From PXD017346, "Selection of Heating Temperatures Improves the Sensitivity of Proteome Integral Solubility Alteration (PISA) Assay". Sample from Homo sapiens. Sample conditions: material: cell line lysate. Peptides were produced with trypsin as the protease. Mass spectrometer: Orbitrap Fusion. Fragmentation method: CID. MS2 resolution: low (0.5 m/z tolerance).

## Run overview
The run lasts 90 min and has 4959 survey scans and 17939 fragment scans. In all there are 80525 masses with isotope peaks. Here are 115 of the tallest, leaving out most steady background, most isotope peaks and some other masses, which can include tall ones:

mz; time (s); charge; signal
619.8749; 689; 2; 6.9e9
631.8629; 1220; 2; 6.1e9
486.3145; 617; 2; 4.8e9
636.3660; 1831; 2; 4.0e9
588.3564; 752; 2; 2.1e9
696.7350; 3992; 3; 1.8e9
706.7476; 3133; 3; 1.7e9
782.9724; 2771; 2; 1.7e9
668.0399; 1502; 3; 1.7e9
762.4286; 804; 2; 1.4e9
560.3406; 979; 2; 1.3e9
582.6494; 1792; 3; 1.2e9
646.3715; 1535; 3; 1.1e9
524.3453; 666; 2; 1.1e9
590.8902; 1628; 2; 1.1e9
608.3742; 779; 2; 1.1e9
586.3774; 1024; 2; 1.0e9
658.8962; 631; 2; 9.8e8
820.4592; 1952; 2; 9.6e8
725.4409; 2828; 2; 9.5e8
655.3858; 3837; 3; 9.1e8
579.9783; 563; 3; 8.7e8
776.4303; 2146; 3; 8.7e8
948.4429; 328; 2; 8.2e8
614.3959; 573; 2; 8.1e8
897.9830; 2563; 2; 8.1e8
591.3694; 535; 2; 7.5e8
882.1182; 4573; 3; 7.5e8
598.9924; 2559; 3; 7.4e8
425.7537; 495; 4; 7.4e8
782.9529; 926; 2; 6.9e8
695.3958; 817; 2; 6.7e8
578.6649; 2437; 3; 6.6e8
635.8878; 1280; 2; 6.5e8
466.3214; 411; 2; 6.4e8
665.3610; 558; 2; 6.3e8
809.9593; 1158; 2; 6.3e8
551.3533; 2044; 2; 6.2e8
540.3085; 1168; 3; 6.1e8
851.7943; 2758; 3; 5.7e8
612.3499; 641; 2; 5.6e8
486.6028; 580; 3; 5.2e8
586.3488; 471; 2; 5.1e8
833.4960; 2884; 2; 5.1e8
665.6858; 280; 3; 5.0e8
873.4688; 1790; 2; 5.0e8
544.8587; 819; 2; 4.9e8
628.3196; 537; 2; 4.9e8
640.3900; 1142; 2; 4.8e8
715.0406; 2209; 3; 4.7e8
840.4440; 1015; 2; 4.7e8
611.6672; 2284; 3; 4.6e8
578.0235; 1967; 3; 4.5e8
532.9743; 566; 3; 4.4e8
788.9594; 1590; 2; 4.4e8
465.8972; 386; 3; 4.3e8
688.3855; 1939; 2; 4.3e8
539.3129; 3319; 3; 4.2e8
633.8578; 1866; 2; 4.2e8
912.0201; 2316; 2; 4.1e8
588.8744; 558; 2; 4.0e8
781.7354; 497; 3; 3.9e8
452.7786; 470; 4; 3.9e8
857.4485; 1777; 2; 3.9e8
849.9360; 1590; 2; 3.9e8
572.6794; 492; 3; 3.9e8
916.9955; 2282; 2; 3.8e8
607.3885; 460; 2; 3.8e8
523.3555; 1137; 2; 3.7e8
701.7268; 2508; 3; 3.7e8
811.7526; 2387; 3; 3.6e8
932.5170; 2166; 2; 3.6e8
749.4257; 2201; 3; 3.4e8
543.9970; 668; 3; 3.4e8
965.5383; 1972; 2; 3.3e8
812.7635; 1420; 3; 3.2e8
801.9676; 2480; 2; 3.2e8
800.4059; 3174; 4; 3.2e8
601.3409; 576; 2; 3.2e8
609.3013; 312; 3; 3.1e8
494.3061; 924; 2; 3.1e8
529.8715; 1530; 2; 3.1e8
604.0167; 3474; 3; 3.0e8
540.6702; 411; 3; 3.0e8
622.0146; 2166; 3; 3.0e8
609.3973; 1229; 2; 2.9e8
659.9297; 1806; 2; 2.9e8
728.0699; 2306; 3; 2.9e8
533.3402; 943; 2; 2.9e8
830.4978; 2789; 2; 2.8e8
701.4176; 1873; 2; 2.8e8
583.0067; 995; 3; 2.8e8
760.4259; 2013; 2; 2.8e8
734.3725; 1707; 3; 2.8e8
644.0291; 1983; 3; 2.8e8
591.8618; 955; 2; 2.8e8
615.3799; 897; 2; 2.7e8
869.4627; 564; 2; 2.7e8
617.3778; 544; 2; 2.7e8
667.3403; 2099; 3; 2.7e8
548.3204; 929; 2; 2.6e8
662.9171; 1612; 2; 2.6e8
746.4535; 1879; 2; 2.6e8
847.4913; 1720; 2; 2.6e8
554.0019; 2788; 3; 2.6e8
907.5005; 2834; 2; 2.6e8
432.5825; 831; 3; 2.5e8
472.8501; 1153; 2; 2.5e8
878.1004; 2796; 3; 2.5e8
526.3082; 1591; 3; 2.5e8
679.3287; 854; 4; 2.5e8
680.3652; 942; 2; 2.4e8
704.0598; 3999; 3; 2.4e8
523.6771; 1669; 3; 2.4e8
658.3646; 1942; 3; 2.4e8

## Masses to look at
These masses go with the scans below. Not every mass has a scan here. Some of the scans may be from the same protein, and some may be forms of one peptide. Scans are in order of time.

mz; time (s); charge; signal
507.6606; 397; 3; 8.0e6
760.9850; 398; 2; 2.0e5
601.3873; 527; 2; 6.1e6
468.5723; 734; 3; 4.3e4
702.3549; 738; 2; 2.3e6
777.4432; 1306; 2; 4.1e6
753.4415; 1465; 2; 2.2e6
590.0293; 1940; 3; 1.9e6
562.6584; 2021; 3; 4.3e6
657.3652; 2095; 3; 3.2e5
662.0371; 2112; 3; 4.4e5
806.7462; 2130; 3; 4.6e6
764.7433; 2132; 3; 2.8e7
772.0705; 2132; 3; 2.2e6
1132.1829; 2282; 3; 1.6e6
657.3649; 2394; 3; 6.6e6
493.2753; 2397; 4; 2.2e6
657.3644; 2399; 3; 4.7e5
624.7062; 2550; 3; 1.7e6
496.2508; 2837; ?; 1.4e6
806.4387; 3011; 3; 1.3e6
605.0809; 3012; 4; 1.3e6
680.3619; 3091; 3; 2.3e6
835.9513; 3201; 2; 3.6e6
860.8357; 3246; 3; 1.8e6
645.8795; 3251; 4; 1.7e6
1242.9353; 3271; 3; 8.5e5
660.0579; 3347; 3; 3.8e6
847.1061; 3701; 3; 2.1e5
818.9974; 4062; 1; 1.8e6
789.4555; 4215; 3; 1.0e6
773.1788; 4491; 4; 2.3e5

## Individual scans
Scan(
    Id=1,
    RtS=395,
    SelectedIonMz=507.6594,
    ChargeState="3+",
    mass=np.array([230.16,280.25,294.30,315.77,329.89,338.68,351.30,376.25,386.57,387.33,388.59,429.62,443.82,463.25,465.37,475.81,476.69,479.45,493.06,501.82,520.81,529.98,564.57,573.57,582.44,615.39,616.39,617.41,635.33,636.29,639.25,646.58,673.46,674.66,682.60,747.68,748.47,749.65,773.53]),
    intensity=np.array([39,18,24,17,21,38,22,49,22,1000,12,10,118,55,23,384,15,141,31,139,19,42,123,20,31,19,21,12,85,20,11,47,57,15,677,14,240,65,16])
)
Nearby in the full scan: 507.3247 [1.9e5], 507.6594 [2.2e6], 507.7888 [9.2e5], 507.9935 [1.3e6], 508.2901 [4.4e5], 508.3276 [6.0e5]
Match: (tmt)-K(tmt)ADIATSK(tmt) - very high, 99%
Source protein: Wings apart-like protein homolog (WAPL, Q7Z5K2)
Peak annotations:
387.33  b3++
748.47  y5
479.45  b5++
501.82  p-H2O+++
564.57  b7-H2O++
443.82  b4++
635.33  y4
749.65  y5 13C
463.25  y2
376.25  y1
529.98  b6++
294.30  b1++
329.89  b2++
636.29  y4 13C

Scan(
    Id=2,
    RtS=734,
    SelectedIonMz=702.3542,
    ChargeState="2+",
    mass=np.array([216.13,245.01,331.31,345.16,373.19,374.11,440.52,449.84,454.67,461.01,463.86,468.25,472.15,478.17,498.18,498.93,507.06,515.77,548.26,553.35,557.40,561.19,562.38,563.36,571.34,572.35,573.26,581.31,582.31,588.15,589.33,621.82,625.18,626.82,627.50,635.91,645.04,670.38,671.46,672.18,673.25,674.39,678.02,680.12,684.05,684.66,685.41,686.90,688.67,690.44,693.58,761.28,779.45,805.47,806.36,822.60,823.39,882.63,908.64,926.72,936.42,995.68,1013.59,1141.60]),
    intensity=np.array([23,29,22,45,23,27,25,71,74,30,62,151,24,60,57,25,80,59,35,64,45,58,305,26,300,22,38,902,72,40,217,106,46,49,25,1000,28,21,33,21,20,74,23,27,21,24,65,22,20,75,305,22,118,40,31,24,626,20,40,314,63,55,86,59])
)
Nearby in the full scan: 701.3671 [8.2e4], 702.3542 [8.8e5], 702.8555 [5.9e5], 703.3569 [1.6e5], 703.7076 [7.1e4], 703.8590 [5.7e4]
Match: (tmt)-THLPTFSQED - very high, 99%
Source protein: Ectonucleotide pyrophosphatase/phosphodiesterase family member 1 (ENPP1, P22413)
Peak annotations:
635.91  b9++
581.31  b3
823.39  y7
693.58  p-H2O++
562.38  b8-H2O++
571.34  b8++
468.25  b2
779.45  b5
1013.59  b7
582.31  b3 13C
553.35  a3
936.42  y8
478.17  y4
1141.60  b8
625.18  y5
245.01  y2-H2O
374.11  y3-NH3
373.19  y3-H2O
331.31  b1

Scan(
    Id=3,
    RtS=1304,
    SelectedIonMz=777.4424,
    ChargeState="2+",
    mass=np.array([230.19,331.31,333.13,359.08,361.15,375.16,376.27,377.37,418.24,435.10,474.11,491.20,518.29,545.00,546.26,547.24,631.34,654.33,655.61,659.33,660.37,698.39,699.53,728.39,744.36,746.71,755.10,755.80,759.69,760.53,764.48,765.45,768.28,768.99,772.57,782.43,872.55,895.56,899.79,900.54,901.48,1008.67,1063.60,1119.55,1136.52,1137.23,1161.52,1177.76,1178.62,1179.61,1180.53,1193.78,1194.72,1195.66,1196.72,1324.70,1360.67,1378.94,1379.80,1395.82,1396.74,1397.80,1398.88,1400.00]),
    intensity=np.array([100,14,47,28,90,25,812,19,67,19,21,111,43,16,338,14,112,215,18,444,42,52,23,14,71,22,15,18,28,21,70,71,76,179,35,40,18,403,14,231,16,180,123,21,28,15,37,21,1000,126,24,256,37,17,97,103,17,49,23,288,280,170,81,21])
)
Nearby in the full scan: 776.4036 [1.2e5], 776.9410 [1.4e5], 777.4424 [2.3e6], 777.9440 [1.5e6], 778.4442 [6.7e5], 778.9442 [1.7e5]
Match: (tmt)-MGQIIQYDK(tmt) - very high, 99%
Source protein: Probable E3 ubiquitin-protein ligase HERC4 (HERC4, Q5GLZ8)
Peak annotations:
1178.62  b8
376.27  y1
659.33  b4
895.56  y5
546.26  b3
1193.78  y8
900.54  b6
654.33  y3
1008.67  y6
1179.61  b8 13C
1063.60  b7
631.34  a4
491.20  y2
361.15  b1
765.45  y4-NH3
764.48  y4-H2O
418.24  b2
333.13  a1
518.29  a3
660.37  b4 13C
782.43  y4
1161.52  b8-NH3
1194.72  y8 13C
772.57  b5
1136.52  y7
1119.55  y7-NH3
377.37  y1 13C
901.48  b6 13C
547.24  b3 13C

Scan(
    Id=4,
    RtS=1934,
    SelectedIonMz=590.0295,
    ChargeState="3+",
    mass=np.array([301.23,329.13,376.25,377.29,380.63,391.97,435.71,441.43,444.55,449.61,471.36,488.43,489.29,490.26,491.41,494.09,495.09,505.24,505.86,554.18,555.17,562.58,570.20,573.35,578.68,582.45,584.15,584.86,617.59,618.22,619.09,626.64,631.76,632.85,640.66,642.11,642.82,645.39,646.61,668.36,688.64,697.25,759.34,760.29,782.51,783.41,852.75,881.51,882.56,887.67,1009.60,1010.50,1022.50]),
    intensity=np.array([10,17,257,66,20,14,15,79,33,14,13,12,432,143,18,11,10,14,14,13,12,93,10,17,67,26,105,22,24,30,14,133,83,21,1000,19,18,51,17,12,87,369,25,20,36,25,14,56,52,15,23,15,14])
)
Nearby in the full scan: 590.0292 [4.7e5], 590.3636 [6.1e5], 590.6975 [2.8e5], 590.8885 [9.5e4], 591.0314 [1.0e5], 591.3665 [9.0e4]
Match: (tmt)-VPELNVQNGVLK(tmt) - very high, 99%
Source protein: Splicing factor 3B subunit 1 (SF3B1, O75533)
Peak annotations:
640.66  b10++
489.29  y2
697.25  b11++
376.25  y1
490.26  y2 13C
584.15  p-H2O+++
562.58  b8++
631.76  b10-H2O++ or b10-NH3++
441.43  b6++
377.29  y1 13C
881.51  b6
645.39  y4
782.51  b5
444.55  y6++
759.34  y5
1009.60  b7
1010.50  b7 13C

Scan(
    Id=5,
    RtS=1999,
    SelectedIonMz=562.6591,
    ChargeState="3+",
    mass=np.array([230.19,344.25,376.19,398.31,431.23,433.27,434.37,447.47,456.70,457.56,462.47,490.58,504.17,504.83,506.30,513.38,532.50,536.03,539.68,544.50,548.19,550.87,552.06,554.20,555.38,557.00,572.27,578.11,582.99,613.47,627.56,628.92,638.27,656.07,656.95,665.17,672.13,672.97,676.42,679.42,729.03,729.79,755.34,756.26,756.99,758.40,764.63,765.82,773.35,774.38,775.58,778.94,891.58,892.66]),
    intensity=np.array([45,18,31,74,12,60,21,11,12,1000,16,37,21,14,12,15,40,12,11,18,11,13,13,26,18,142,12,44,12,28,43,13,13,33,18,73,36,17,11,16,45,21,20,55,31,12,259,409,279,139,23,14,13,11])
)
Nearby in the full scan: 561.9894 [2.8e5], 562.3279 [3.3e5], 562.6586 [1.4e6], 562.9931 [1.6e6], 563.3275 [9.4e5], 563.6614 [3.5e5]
Match: (tmt)-NSLGGDVLFVGK(tmt) and a sodium ion in place of a proton (+21.982 Da), position not fixed by the fragments - low, 40%
Source protein: 5'-3' exoribonuclease 2 (XRN2, Q9H0D6), if the peptide is right
Peak annotations:
557.00  p-H2O+++
398.31  b6++
433.27  y2
627.56  b10++
532.50  y3
672.13  y11++
656.07  b11++
376.19  y1
504.17  b8++
434.37  y2 13C

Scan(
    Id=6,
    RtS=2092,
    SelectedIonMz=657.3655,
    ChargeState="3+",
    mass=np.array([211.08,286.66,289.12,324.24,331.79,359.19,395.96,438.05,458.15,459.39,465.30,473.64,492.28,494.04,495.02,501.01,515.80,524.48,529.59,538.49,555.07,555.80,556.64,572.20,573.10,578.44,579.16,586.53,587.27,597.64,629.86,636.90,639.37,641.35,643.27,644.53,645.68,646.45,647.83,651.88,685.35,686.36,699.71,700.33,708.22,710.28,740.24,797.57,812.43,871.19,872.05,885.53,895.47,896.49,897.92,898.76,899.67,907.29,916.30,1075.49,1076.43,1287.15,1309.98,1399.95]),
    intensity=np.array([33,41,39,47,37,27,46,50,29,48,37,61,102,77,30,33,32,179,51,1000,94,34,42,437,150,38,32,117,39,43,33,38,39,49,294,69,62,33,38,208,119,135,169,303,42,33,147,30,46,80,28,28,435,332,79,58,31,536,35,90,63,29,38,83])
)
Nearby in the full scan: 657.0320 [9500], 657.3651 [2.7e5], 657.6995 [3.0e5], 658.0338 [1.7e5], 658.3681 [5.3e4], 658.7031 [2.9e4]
Match: (tmt)-FDR(me)GVGAEPLLPWNR - high, 85%
Source protein: 5'-3' exoribonuclease 2 (XRN2, Q9H0D6)
Peak annotations:
538.49  b8++
572.20  y4
895.47  y7
700.33  b11++
643.27  b10++
573.10  y4 13C
740.24  y13++
685.35  y5
586.53  b9++
492.28  b2
1075.49  b8
1076.43  b8 13C
473.64  b7++
286.66  y4++
289.12  y2
331.79  b3++
797.57  y14++
458.15  y3-NH3

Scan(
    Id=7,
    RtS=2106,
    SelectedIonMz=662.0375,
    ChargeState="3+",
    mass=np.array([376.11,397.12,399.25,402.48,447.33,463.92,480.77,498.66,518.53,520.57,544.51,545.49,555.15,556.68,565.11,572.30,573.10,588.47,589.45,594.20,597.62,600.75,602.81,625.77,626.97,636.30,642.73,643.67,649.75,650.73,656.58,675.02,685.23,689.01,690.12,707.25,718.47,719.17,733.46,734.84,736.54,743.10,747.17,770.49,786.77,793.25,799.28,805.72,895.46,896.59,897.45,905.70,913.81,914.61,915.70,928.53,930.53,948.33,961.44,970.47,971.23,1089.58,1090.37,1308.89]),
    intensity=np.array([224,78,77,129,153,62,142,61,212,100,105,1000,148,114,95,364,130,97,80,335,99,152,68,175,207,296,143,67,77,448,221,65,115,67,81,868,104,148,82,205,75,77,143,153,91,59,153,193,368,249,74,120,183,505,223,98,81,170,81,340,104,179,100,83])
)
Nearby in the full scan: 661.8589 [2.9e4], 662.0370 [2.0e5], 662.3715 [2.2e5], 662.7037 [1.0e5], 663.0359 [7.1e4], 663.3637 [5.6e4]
Against scan 6, the neutral mass is about 14.02 Da heavier. Shared peaks include that scan's y4, y5 and y7. Moved by the same mass, divided by the ion's charge: scan 6's b7++ to 480.77, b8 to 1089.58, b8++ to 545.49, b10++ to 650.73, b11++ to 707.25.
Match: (tmt)-FDR(me2)GVGAEPLLPWNR - moderate, 80%
Source protein: 5'-3' exoribonuclease 2 (XRN2, Q9H0D6), if the peptide is right
Peak annotations:
545.49  b8++
707.25  b11++
650.73  b10++
895.46  y7
572.30  y4
594.20  b9++
896.59  y7 13C
1089.58  b8
480.77  b7++
905.70  b14++
685.23  y5
1308.89  y12
733.46  b4
498.66  y13+++

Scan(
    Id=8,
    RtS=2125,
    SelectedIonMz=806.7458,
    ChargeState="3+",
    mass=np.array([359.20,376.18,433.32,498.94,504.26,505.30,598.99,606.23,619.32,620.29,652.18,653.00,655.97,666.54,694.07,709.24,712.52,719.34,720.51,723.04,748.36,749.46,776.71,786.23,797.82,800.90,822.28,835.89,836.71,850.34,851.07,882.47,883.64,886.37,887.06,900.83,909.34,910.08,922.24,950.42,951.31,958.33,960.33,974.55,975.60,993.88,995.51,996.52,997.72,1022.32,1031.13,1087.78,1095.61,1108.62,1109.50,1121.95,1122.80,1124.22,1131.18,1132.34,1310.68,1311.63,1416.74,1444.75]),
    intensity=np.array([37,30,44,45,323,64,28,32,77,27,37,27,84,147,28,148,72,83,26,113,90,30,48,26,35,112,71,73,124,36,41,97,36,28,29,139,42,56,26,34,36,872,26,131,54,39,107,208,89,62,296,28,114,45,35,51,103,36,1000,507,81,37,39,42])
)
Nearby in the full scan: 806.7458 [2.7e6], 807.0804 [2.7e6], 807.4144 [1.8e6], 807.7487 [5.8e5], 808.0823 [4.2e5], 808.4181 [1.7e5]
Match: (tmt)-EC(cam)SIYLIGGSIPEEDAGK(tmt) with a sodium ion in place of a proton (+21.982 Da) (unlocalised) - high, 90%
Source protein: Omega-amidase NIT2 (NIT2, Q9NQR4)
Peak annotations:
958.33  b15++
504.26  y3
996.52  y7
900.83  b14++
800.90  p-H2O+++
995.51  b6
882.47  b5
748.36  y5
655.97  y11++
719.34  b4
1310.68  y11
619.32  y4
835.89  b13++
505.30  y3 13C
1108.62  b7
433.32  y2
1311.63  y11 13C
850.34  y14++
883.64  b5 13C
950.42  y16++
606.23  b3
376.18  y1
749.46  y5 13C
598.99  y9++
620.29  y4 13C
720.51  b4 13C

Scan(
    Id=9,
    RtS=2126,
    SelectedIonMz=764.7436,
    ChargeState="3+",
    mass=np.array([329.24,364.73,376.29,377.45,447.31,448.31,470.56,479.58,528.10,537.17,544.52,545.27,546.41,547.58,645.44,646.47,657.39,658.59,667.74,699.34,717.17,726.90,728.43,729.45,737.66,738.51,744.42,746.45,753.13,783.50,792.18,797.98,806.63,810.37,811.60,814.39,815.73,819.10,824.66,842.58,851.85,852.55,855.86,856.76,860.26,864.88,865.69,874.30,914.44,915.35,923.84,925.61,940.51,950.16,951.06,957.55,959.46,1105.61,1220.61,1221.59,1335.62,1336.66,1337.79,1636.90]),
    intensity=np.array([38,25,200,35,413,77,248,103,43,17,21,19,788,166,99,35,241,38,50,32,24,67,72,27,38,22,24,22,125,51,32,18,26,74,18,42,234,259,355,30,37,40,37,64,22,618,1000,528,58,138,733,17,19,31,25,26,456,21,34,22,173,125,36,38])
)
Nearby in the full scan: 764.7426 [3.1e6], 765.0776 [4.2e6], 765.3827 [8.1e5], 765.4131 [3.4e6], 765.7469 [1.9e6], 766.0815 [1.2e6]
Match: (tmt)-LDQLDGSFDDPNTVVAK(tmt) - very high, 99%
Source protein: Protein Hook homolog 1 (HOOK1, Q9UJC3)
Peak annotations:
546.41  y3
923.84  b15++
864.88  b14-H2O++
874.30  b14++
959.46  b16++
447.31  y2
824.66  b13++
376.29  y1
1335.62  b10
547.58  y3 13C
1336.66  b10 13C
479.58  y7++
645.44  y4
448.31  y2 13C
728.43  y5-H2O
914.44  b15-H2O++
814.39  b5
377.45  y1 13C
646.47  y4 13C
1220.61  b9
699.34  b4
950.16  b16-H2O++
842.58  y6-H2O
957.55  y7
1221.59  b9 13C
746.45  y5
1105.61  b8

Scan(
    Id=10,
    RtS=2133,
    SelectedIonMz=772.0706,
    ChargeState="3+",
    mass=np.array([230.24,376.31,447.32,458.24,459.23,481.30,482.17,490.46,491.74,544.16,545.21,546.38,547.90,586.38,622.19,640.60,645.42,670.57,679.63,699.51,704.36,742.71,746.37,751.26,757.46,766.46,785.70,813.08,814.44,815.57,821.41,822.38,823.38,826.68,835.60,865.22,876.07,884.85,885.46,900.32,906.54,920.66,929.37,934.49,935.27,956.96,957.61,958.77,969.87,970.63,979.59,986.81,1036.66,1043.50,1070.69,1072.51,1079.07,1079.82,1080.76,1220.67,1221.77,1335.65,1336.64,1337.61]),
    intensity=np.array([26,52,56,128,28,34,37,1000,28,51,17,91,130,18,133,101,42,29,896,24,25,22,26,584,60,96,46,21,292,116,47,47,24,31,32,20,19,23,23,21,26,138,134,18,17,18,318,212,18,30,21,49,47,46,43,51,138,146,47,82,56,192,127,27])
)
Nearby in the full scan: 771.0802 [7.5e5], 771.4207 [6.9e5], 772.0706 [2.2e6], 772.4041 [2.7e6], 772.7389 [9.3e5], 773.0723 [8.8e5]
Match: no peptide assigned

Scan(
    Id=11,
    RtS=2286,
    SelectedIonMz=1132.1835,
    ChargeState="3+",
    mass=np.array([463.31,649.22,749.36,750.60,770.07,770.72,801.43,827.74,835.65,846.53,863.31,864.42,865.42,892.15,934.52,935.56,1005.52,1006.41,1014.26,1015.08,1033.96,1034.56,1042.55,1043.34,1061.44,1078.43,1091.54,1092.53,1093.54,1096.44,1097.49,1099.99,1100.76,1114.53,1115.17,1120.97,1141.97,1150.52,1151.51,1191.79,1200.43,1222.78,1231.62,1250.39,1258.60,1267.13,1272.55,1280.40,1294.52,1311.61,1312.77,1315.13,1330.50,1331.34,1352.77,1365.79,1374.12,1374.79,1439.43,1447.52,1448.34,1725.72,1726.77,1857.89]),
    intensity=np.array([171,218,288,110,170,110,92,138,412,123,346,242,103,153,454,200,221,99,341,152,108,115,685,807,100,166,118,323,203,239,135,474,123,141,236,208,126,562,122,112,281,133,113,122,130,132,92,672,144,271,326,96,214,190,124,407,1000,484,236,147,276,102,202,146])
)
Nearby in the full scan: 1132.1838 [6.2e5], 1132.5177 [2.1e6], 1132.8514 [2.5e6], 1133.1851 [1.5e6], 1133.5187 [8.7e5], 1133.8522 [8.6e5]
Match: GSDELFSTC(cam)VTNGPFIMSSNSASAANGNDSK(tmt) - very high, 99%
Source protein: Polypyrimidine tract-binding protein 1 (PTBP1, P26599)
Peak annotations:
1374.12  y25++
1042.55  y19++
1150.52  y21++
1099.99  y20++
934.52  y7
835.65  y15++
863.31  y6 or b16++
1014.26  y18++
1092.53  y9
749.36  y5
1311.61  b12
1096.44  b10
1005.52  y8
649.22  b6
1330.50  y24++
1093.54  y9 13C
935.56  y7 13C
463.31  y2
770.07  y14++
1078.43  b10-H2O
892.15  y16++
1447.52  b14-H2O or y26++
1294.52  b12-NH3
1097.49  b10 13C
1725.72  b16
1006.41  y8 13C

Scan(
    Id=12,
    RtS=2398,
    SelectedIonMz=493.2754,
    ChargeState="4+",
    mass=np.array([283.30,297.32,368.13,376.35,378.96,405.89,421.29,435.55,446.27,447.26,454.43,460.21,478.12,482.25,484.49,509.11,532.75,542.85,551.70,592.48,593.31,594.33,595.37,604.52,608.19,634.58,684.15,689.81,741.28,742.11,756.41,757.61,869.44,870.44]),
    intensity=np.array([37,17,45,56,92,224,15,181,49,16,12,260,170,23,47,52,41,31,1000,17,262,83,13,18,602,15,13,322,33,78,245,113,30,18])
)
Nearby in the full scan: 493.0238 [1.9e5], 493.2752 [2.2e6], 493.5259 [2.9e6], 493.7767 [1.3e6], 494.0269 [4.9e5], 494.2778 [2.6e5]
Match: (tmt)-DTFYIFNHVDIK(tmt) - very high, 99%
Source protein: Transmembrane 9 superfamily member 2 (TM9SF2, Q99805)
Peak annotations:
551.70  y7++
608.19  y8++
689.81  y9++
593.31  b3
460.21  y9+++
756.41  b4
405.89  y8+++
435.55  b5++
478.12  y6++
757.61  b4 13C
378.96  b4++
594.33  b3 13C
376.35  y1
446.27  b2
368.13  y7+++
741.28  b10++
869.44  b5
870.44  b5 13C
447.26  b2 13C

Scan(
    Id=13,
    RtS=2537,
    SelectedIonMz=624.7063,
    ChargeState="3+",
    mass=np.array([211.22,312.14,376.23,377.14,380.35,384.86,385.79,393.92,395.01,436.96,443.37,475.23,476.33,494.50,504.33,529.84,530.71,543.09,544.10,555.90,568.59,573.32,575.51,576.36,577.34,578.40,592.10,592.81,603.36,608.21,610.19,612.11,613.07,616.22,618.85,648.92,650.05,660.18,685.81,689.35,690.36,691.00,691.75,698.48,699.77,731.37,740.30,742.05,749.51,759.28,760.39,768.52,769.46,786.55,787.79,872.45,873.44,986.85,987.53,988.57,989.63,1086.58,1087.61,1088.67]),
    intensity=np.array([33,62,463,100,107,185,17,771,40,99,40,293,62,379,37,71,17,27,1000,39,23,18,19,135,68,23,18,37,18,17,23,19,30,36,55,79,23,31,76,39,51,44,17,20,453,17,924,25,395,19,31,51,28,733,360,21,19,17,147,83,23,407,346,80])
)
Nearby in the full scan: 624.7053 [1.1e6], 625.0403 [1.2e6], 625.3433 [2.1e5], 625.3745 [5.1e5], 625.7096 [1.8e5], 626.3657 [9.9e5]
Match: (tmt)-GMNQVLDVPLTVK(tmt) - very high, 99%
Source protein: tRNA-dihydrouridine(47) synthase [NAD(P)(+)]-like (DUS3L, Q96G46)
Peak annotations:
544.10  b8++
393.92  y5++
786.55  y5
376.23  y1
699.77  b11++
1086.58  b8
494.50  b7++
1087.61  b8 13C
475.23  y2
384.86  y5-H2O++
987.53  b7
576.36  y3
380.35  b5++
377.14  y1 13C
436.96  b6++
988.57  b7 13C
648.92  b10++
577.34  y3 13C
476.33  y2 13C
768.52  y5-H2O
690.36  b11-H2O++
443.37  y6++
689.35  y4
504.33  a3
660.18  b4
872.45  b6

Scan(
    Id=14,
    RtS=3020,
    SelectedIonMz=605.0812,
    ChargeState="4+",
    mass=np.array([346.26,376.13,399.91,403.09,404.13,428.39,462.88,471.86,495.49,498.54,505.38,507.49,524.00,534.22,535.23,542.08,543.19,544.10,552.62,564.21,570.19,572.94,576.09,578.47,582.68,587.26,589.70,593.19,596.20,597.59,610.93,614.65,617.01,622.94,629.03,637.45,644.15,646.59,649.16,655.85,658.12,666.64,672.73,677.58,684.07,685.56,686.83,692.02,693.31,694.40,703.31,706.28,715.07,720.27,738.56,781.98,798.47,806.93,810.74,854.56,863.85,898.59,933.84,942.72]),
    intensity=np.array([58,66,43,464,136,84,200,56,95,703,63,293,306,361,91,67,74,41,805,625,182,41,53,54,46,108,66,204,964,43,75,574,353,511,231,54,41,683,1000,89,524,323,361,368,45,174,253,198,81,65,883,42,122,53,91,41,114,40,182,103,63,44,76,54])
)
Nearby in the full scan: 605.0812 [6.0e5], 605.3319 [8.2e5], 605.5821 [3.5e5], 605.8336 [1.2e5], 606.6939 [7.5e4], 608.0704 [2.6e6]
Match: (tmt)-LVSGVLGSALTSGGPSLSAMGNGR - very high, 99%
Source protein: Lysine-specific demethylase 3B (KDM3B, Q7LBC6)
Peak annotations:
596.20  y13++
703.31  y15++
552.62  y12++
646.59  y14++
658.12  b12++
403.09  y4
677.58  b13-H2O++
534.22  y5
686.83  b13++
692.02  y7
810.74  y18++
685.56  b5
404.13  y4 13C
715.07  b14++
798.47  b6
854.56  b17-H2O++
495.49  y10++
535.23  y5 13C
738.56  y16++
428.39  b7++
346.26  y3
781.98  y17++
806.93  b16++

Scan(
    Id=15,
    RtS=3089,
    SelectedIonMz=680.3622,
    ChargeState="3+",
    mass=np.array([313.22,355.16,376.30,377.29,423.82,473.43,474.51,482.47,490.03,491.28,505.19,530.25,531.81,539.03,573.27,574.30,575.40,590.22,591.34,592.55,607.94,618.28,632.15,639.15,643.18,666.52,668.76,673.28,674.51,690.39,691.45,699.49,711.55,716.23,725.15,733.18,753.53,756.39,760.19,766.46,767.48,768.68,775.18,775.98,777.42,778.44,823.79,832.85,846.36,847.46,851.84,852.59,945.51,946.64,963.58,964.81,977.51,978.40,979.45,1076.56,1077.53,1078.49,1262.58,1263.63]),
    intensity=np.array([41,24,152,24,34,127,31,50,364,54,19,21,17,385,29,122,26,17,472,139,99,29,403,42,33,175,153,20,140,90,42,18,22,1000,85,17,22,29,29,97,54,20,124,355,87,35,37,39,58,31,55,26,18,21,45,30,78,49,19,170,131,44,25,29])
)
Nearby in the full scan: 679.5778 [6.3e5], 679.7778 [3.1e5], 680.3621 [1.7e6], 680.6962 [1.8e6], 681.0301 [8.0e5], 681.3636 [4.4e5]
Match: (tmt)-DDC(cam)LLMVWSVTNK(tmt) - very high, 99%
Source protein: AP-4 complex subunit epsilon-1 (AP4E1, Q9UPM8)
Peak annotations:
591.34  y3
632.15  b8++
539.03  b7++
666.52  b9-H2O++
1076.56  b7
376.30  y1
674.51  p-H2O+++
1077.53  b7 13C
473.43  y6-H2O++
775.18  b11++
574.30  y3-NH3
766.46  b11-H2O++
690.39  y4
777.42  y5
725.15  b10++
977.51  b6
846.36  b5
482.47  y6++
978.40  b6 13C
963.58  y6
691.45  y4 13C
778.44  y5 13C
847.46  b5 13C
573.27  y3-H2O
575.40  y3-NH3 13C
1262.58  b8
377.29  y1 13C

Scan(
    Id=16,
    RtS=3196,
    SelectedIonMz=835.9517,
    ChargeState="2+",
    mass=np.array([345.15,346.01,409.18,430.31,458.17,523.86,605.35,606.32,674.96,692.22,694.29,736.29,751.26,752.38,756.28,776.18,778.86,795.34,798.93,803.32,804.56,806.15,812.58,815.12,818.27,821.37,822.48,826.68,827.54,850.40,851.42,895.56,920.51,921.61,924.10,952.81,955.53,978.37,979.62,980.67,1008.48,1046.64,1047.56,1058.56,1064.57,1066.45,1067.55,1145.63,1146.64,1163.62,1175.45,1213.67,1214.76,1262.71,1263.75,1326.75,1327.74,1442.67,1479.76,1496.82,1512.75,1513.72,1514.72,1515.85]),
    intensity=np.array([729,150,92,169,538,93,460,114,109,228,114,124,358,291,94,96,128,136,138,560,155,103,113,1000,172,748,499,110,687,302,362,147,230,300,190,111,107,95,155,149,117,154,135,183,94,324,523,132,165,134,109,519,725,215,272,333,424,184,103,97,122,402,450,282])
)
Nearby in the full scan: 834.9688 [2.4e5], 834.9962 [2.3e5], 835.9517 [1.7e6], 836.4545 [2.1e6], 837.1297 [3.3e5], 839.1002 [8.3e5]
Match: (tmt)-DIFSEVGSVVSFR - very high, 99%
Source protein: Cleavage stimulation factor subunit 2 tau variant (CSTF2T, Q9H0L4)
Peak annotations:
821.37  b5
345.15  b1
803.32  b5-H2O
458.17  b2
1213.67  y11
822.48  b5 13C
605.35  b3
751.26  y7
1326.75  y12
1066.45  y10
850.40  y8
920.51  b6
692.22  b4
1262.71  b10
430.31  a2
979.62  y9
1163.62  b9
1145.63  b9-H2O
606.32  b3 13C
694.29  y6
1496.82  b12
1064.57  b8
409.18  y3

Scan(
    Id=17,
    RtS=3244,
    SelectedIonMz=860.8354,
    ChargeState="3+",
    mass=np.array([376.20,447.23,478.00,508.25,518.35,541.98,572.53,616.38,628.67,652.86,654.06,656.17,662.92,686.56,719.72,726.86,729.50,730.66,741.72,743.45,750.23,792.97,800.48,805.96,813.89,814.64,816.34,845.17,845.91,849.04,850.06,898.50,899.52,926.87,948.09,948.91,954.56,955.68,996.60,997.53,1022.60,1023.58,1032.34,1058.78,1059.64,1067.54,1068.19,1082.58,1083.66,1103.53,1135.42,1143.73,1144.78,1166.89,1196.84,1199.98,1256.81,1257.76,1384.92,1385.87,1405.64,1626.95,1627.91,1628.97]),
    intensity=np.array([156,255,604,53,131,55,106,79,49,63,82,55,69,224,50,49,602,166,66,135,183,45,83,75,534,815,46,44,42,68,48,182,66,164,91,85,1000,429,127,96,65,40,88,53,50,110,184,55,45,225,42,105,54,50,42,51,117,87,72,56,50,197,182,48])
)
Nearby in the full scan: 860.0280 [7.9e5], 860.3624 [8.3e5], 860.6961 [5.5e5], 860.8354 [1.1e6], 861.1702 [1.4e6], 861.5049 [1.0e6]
Match: (tmt)-TLTALPGLFLQNQPGGGPAAAK(tmt) - very high, 99%
Source protein: AP-4 complex subunit epsilon-1 (AP4E1, Q9UPM8)
Peak annotations:
954.56  y9
478.00  y9++
729.50  b5
813.89  b13++
955.68  y9 13C
447.23  y2
1103.53  b21++
686.56  y5
1626.95  b13
750.23  b12++
1627.91  b13 13C
730.66  b5 13C
926.87  y17++
376.20  y1
743.45  y6
518.35  y3
996.60  b8 or b18++
1256.81  b10
1067.54  b20++
572.53  b9++
1143.73  b9
948.09  b17++
1032.34  b19++
1257.76  b10 13C
800.48  y7
616.38  b4
1384.92  b11
662.92  y12++
1385.87  b11 13C
541.98  y10++
1082.58  y10
1144.78  b9 13C
1058.78  b20-H2O++
1083.66  y10 13C
792.97  y14++

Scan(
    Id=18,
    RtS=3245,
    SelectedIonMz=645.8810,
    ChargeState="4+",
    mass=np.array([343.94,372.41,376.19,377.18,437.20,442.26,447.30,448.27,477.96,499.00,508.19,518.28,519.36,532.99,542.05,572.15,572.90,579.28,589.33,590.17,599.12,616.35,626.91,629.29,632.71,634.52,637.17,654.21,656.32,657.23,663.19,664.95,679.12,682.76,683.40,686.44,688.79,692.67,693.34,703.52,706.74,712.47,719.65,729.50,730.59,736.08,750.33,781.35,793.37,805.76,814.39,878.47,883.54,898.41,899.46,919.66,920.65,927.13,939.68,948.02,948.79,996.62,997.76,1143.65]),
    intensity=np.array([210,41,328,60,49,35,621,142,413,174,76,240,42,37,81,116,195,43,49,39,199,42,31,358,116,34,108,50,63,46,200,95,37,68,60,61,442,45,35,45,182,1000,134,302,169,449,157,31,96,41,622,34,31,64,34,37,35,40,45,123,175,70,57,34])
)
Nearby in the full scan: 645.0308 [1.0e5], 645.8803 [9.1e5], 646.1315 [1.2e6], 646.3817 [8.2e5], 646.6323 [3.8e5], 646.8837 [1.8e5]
The same neutral mass as scan 17, in a different charge state and at about the same time. The peaks in common include scan 17's y1, y2, y3, y5, y9++, y10++, y12++ and y14++.
Match: (tmt)-TLTALPGLFLQNQPGGGPAAAK(tmt) - very high, 99%
Source protein: AP-4 complex subunit epsilon-1 (AP4E1, Q9UPM8)
Peak annotations:
814.39  b13++
447.30  y2
477.96  y9++
376.19  y1
729.50  b5
518.28  y3
343.94  y5++
663.19  y12++
599.12  y11++
499.00  b8++
730.59  b5 13C
750.33  b12++
448.27  y2 13C
719.65  y13++
948.02  b17++
793.37  y14++
542.05  y10++
686.44  y5
377.18  y1 13C
589.33  y4
616.35  b4
519.36  y3 13C
919.66  b16++
1143.65  b9
883.54  b7

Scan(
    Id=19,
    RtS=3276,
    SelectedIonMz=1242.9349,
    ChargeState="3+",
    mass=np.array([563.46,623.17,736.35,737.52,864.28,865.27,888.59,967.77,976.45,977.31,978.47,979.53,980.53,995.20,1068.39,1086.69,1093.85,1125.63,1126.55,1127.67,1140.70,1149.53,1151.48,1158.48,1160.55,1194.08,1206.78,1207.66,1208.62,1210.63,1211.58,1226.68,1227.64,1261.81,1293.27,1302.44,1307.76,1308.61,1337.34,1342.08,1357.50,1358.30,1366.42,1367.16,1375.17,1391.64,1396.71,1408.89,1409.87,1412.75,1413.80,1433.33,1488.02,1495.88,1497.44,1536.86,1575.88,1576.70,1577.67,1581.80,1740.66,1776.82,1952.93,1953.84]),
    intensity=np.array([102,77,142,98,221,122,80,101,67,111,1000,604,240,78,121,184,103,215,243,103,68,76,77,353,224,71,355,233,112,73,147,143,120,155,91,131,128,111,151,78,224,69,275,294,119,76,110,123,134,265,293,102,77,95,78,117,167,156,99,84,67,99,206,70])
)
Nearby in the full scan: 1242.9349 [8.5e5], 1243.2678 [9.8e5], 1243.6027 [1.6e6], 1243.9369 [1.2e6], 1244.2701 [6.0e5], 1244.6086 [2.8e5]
Match: (tmt)-DFMIQGGDITTGDGTGGVSIYGETFPDENFK(tmt) - high, 90%
Source protein: Peptidyl-prolyl cis-trans isomerase C (PPIC, P45877)
Peak annotations:
978.47  y6 or b7
1206.78  b9
1158.48  b21++
1413.80  y10 13C
1366.42  b25-H2O++ or y24-H2O++
1412.75  y10
1207.66  b9 13C
1160.55  y20++
1125.63  y7
1575.88  y11
1576.70  y11 13C
1226.68  y8
736.35  b4
1409.87  b11 13C
1307.76  b10
1408.89  b11
1227.64  y8 13C
1375.17  y24++ or b25++
1536.86  b28-H2O++
1308.61  b10 13C
563.46  y7++
967.77  b18-H2O++
888.59  y13++
995.20  y16++
623.17  b3
1391.64  b11-NH3
1210.63  y21++
976.45  b18++

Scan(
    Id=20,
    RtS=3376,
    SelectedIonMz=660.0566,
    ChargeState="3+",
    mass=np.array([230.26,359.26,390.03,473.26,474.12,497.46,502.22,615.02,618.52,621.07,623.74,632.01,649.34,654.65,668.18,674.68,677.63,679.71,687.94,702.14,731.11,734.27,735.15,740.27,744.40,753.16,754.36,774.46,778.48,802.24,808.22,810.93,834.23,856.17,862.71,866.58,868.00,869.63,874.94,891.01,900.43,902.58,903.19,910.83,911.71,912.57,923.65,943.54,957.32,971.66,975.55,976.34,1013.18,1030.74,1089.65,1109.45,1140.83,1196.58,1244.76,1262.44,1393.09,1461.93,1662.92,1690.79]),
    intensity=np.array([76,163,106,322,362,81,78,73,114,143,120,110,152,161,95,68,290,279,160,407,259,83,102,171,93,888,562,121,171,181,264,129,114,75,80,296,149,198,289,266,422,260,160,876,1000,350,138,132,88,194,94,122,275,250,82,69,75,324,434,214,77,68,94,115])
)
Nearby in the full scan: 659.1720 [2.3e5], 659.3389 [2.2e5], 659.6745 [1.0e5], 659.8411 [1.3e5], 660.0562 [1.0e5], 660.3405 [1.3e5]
Match: (tmt)-EDFLQLFNLRPK(tmt) - very high, 99%
Source protein: Zinc finger protein 217 (ZNF217, O75362)
Peak annotations:
753.16  y10++
1244.76  y8
474.12  b2
473.26  y2
679.71  y9++
802.24  b11++
359.26  b1 or y1-NH3
621.07  b3
810.93  y11++
975.55  b6
744.40  b10-H2O++ or y10-NH3++
734.27  b4
502.22  y6++

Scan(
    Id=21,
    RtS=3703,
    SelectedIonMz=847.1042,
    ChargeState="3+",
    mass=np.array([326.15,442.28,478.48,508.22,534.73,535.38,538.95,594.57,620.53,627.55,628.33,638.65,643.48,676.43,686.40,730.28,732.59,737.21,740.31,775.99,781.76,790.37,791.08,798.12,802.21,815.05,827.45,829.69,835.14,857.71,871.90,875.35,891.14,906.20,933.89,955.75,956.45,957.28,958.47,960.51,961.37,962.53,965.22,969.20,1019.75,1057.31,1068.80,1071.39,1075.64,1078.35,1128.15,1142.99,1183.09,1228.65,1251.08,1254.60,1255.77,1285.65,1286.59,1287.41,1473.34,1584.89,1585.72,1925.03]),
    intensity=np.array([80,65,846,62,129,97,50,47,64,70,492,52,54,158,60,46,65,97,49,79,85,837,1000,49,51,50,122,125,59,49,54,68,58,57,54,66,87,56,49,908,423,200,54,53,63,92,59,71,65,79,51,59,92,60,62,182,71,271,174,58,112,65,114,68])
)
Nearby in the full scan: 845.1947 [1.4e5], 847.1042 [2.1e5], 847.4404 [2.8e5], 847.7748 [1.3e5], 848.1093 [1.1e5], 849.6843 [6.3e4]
Match: (tmt)-NRDGPADIWPLDPLNGAWFR - high, 90%
Source protein: N-acylethanolamine-hydrolyzing acid amidase (NAAA, Q02083)
Peak annotations:
960.51  y8
478.48  b7++
790.37  b12++
628.33  b9++
961.37  y8 13C
1285.65  y11
1254.60  b9
1286.59  y11 13C
676.43  b10++
534.73  b8++
1057.31  y9-H2O
1183.09  b19++
781.76  b12-H2O++ or b12-NH3++
1255.77  b9 13C
1925.03  y17
1075.64  y9
1584.89  y13
508.22  y3
643.48  y11++

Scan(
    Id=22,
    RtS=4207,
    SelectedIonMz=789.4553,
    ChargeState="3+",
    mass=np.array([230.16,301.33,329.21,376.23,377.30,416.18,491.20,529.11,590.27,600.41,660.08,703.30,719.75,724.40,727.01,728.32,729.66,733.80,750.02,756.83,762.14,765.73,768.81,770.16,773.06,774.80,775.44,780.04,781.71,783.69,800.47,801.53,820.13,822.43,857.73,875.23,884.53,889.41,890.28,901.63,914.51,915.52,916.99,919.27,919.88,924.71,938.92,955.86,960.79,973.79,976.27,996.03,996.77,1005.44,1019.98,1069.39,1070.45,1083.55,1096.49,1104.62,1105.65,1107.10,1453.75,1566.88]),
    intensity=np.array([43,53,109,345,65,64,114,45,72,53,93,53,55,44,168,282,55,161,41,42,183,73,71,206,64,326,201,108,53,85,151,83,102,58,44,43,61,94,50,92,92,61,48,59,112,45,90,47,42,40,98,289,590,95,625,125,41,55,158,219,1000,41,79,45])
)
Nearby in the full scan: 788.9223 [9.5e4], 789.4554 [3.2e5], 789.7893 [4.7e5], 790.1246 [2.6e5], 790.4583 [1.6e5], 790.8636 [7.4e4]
Match: no peptide assigned

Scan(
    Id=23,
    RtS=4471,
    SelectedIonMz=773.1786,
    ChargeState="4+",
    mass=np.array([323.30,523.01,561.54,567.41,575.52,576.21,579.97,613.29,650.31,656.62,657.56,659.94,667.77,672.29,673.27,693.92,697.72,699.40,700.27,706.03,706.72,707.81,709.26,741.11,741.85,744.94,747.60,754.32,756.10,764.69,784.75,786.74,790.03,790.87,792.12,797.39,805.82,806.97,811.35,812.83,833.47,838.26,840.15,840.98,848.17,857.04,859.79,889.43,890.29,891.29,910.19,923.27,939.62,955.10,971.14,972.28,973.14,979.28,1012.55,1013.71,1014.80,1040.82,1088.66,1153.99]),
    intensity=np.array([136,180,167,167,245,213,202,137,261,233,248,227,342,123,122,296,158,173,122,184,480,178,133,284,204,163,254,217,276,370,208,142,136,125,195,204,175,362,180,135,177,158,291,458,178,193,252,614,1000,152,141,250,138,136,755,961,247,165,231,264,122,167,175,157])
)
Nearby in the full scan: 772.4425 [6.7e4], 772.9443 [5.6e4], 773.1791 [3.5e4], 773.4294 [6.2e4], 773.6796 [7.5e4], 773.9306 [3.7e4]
Match: (tmt)-VVEDLINHYVVVFSVDEEELRK(tmt) - high, 90%
Source protein: Arf-GAP with Rho-GAP domain, ANK repeat and PH domain-containing protein 1 (ARAP1, Q96P48)
Peak annotations:
972.28  b15++
971.14  y14++
889.43  y13++
706.72  b10++
806.97  y18+++
667.77  y9++
840.15  y12++
741.11  y10++
756.10  b11++
575.52  b8++
1012.55  b7
805.82  b12++
672.29  b4

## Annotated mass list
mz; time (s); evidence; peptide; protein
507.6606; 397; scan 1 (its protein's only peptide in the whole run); (tmt)-K(tmt)ADIATSK(tmt); WAPL (rests on one peptide)
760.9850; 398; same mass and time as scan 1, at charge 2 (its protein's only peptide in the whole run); (tmt)-K(tmt)ADIATSK(tmt); WAPL (rests on one peptide)
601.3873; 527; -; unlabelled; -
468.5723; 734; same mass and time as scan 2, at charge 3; (tmt)-THLPTFSQED; ENPP1
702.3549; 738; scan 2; (tmt)-THLPTFSQED; ENPP1
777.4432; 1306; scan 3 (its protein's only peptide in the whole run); (tmt)-MGQIIQYDK(tmt); HERC4 (rests on one peptide)
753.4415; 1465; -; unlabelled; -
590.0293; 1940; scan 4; (tmt)-VPELNVQNGVLK(tmt); SF3B1
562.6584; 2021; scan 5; (tmt)-NSLGGDVLFVGK(tmt) + a sodium ion in place of a proton (+21.982 Da) (site open) (only a guess); XRN2, if the peptide is right
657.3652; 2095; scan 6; (tmt)-FDR(me)GVGAEPLLPWNR; XRN2
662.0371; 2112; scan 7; (tmt)-FDR(me2)GVGAEPLLPWNR (uncertain); XRN2, if the peptide is right
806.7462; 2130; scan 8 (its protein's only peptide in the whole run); (tmt)-EC(cam)SIYLIGGSIPEEDAGK(tmt) + a sodium ion in place of a proton (+21.982 Da) (site open); NIT2 (rests on one peptide)
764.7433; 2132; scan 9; (tmt)-LDQLDGSFDDPNTVVAK(tmt); HOOK1
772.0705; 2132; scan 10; unlabelled; -
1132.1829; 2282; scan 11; GSDELFSTC(cam)VTNGPFIMSSNSASAANGNDSK(tmt); PTBP1
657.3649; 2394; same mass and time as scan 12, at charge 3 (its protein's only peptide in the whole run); (tmt)-DTFYIFNHVDIK(tmt); TM9SF2 (rests on one peptide)
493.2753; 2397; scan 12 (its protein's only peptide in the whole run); (tmt)-DTFYIFNHVDIK(tmt); TM9SF2 (rests on one peptide)
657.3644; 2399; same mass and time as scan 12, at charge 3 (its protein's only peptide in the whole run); (tmt)-DTFYIFNHVDIK(tmt); TM9SF2 (rests on one peptide)
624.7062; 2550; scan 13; (tmt)-GMNQVLDVPLTVK(tmt); DUS3L
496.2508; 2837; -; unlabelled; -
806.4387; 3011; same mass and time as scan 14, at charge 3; (tmt)-LVSGVLGSALTSGGPSLSAMGNGR; KDM3B
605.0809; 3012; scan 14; (tmt)-LVSGVLGSALTSGGPSLSAMGNGR; KDM3B
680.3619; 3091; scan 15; (tmt)-DDC(cam)LLMVWSVTNK(tmt); AP4E1
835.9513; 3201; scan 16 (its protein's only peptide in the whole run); (tmt)-DIFSEVGSVVSFR; CSTF2T (rests on one peptide)
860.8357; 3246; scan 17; (tmt)-TLTALPGLFLQNQPGGGPAAAK(tmt); AP4E1
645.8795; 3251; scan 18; (tmt)-TLTALPGLFLQNQPGGGPAAAK(tmt); AP4E1
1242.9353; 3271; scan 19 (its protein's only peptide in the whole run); (tmt)-DFMIQGGDITTGDGTGGVSIYGETFPDENFK(tmt); PPIC (rests on one peptide)
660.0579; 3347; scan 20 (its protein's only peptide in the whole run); (tmt)-EDFLQLFNLRPK(tmt); ZNF217 (rests on one peptide)
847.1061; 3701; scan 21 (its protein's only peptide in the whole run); (tmt)-NRDGPADIWPLDPLNGAWFR; NAAA (rests on one peptide)
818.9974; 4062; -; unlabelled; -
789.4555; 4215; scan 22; unlabelled; -
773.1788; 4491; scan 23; (tmt)-VVEDLINHYVVVFSVDEEELRK(tmt); ARAP1

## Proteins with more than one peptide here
- Scans 15, 17 and 18: 2 peptides of AP-4 complex subunit epsilon-1 (AP4E1, Q9UPM8). These scans cover residues 8-29 and 937-949 of its 1137 residues.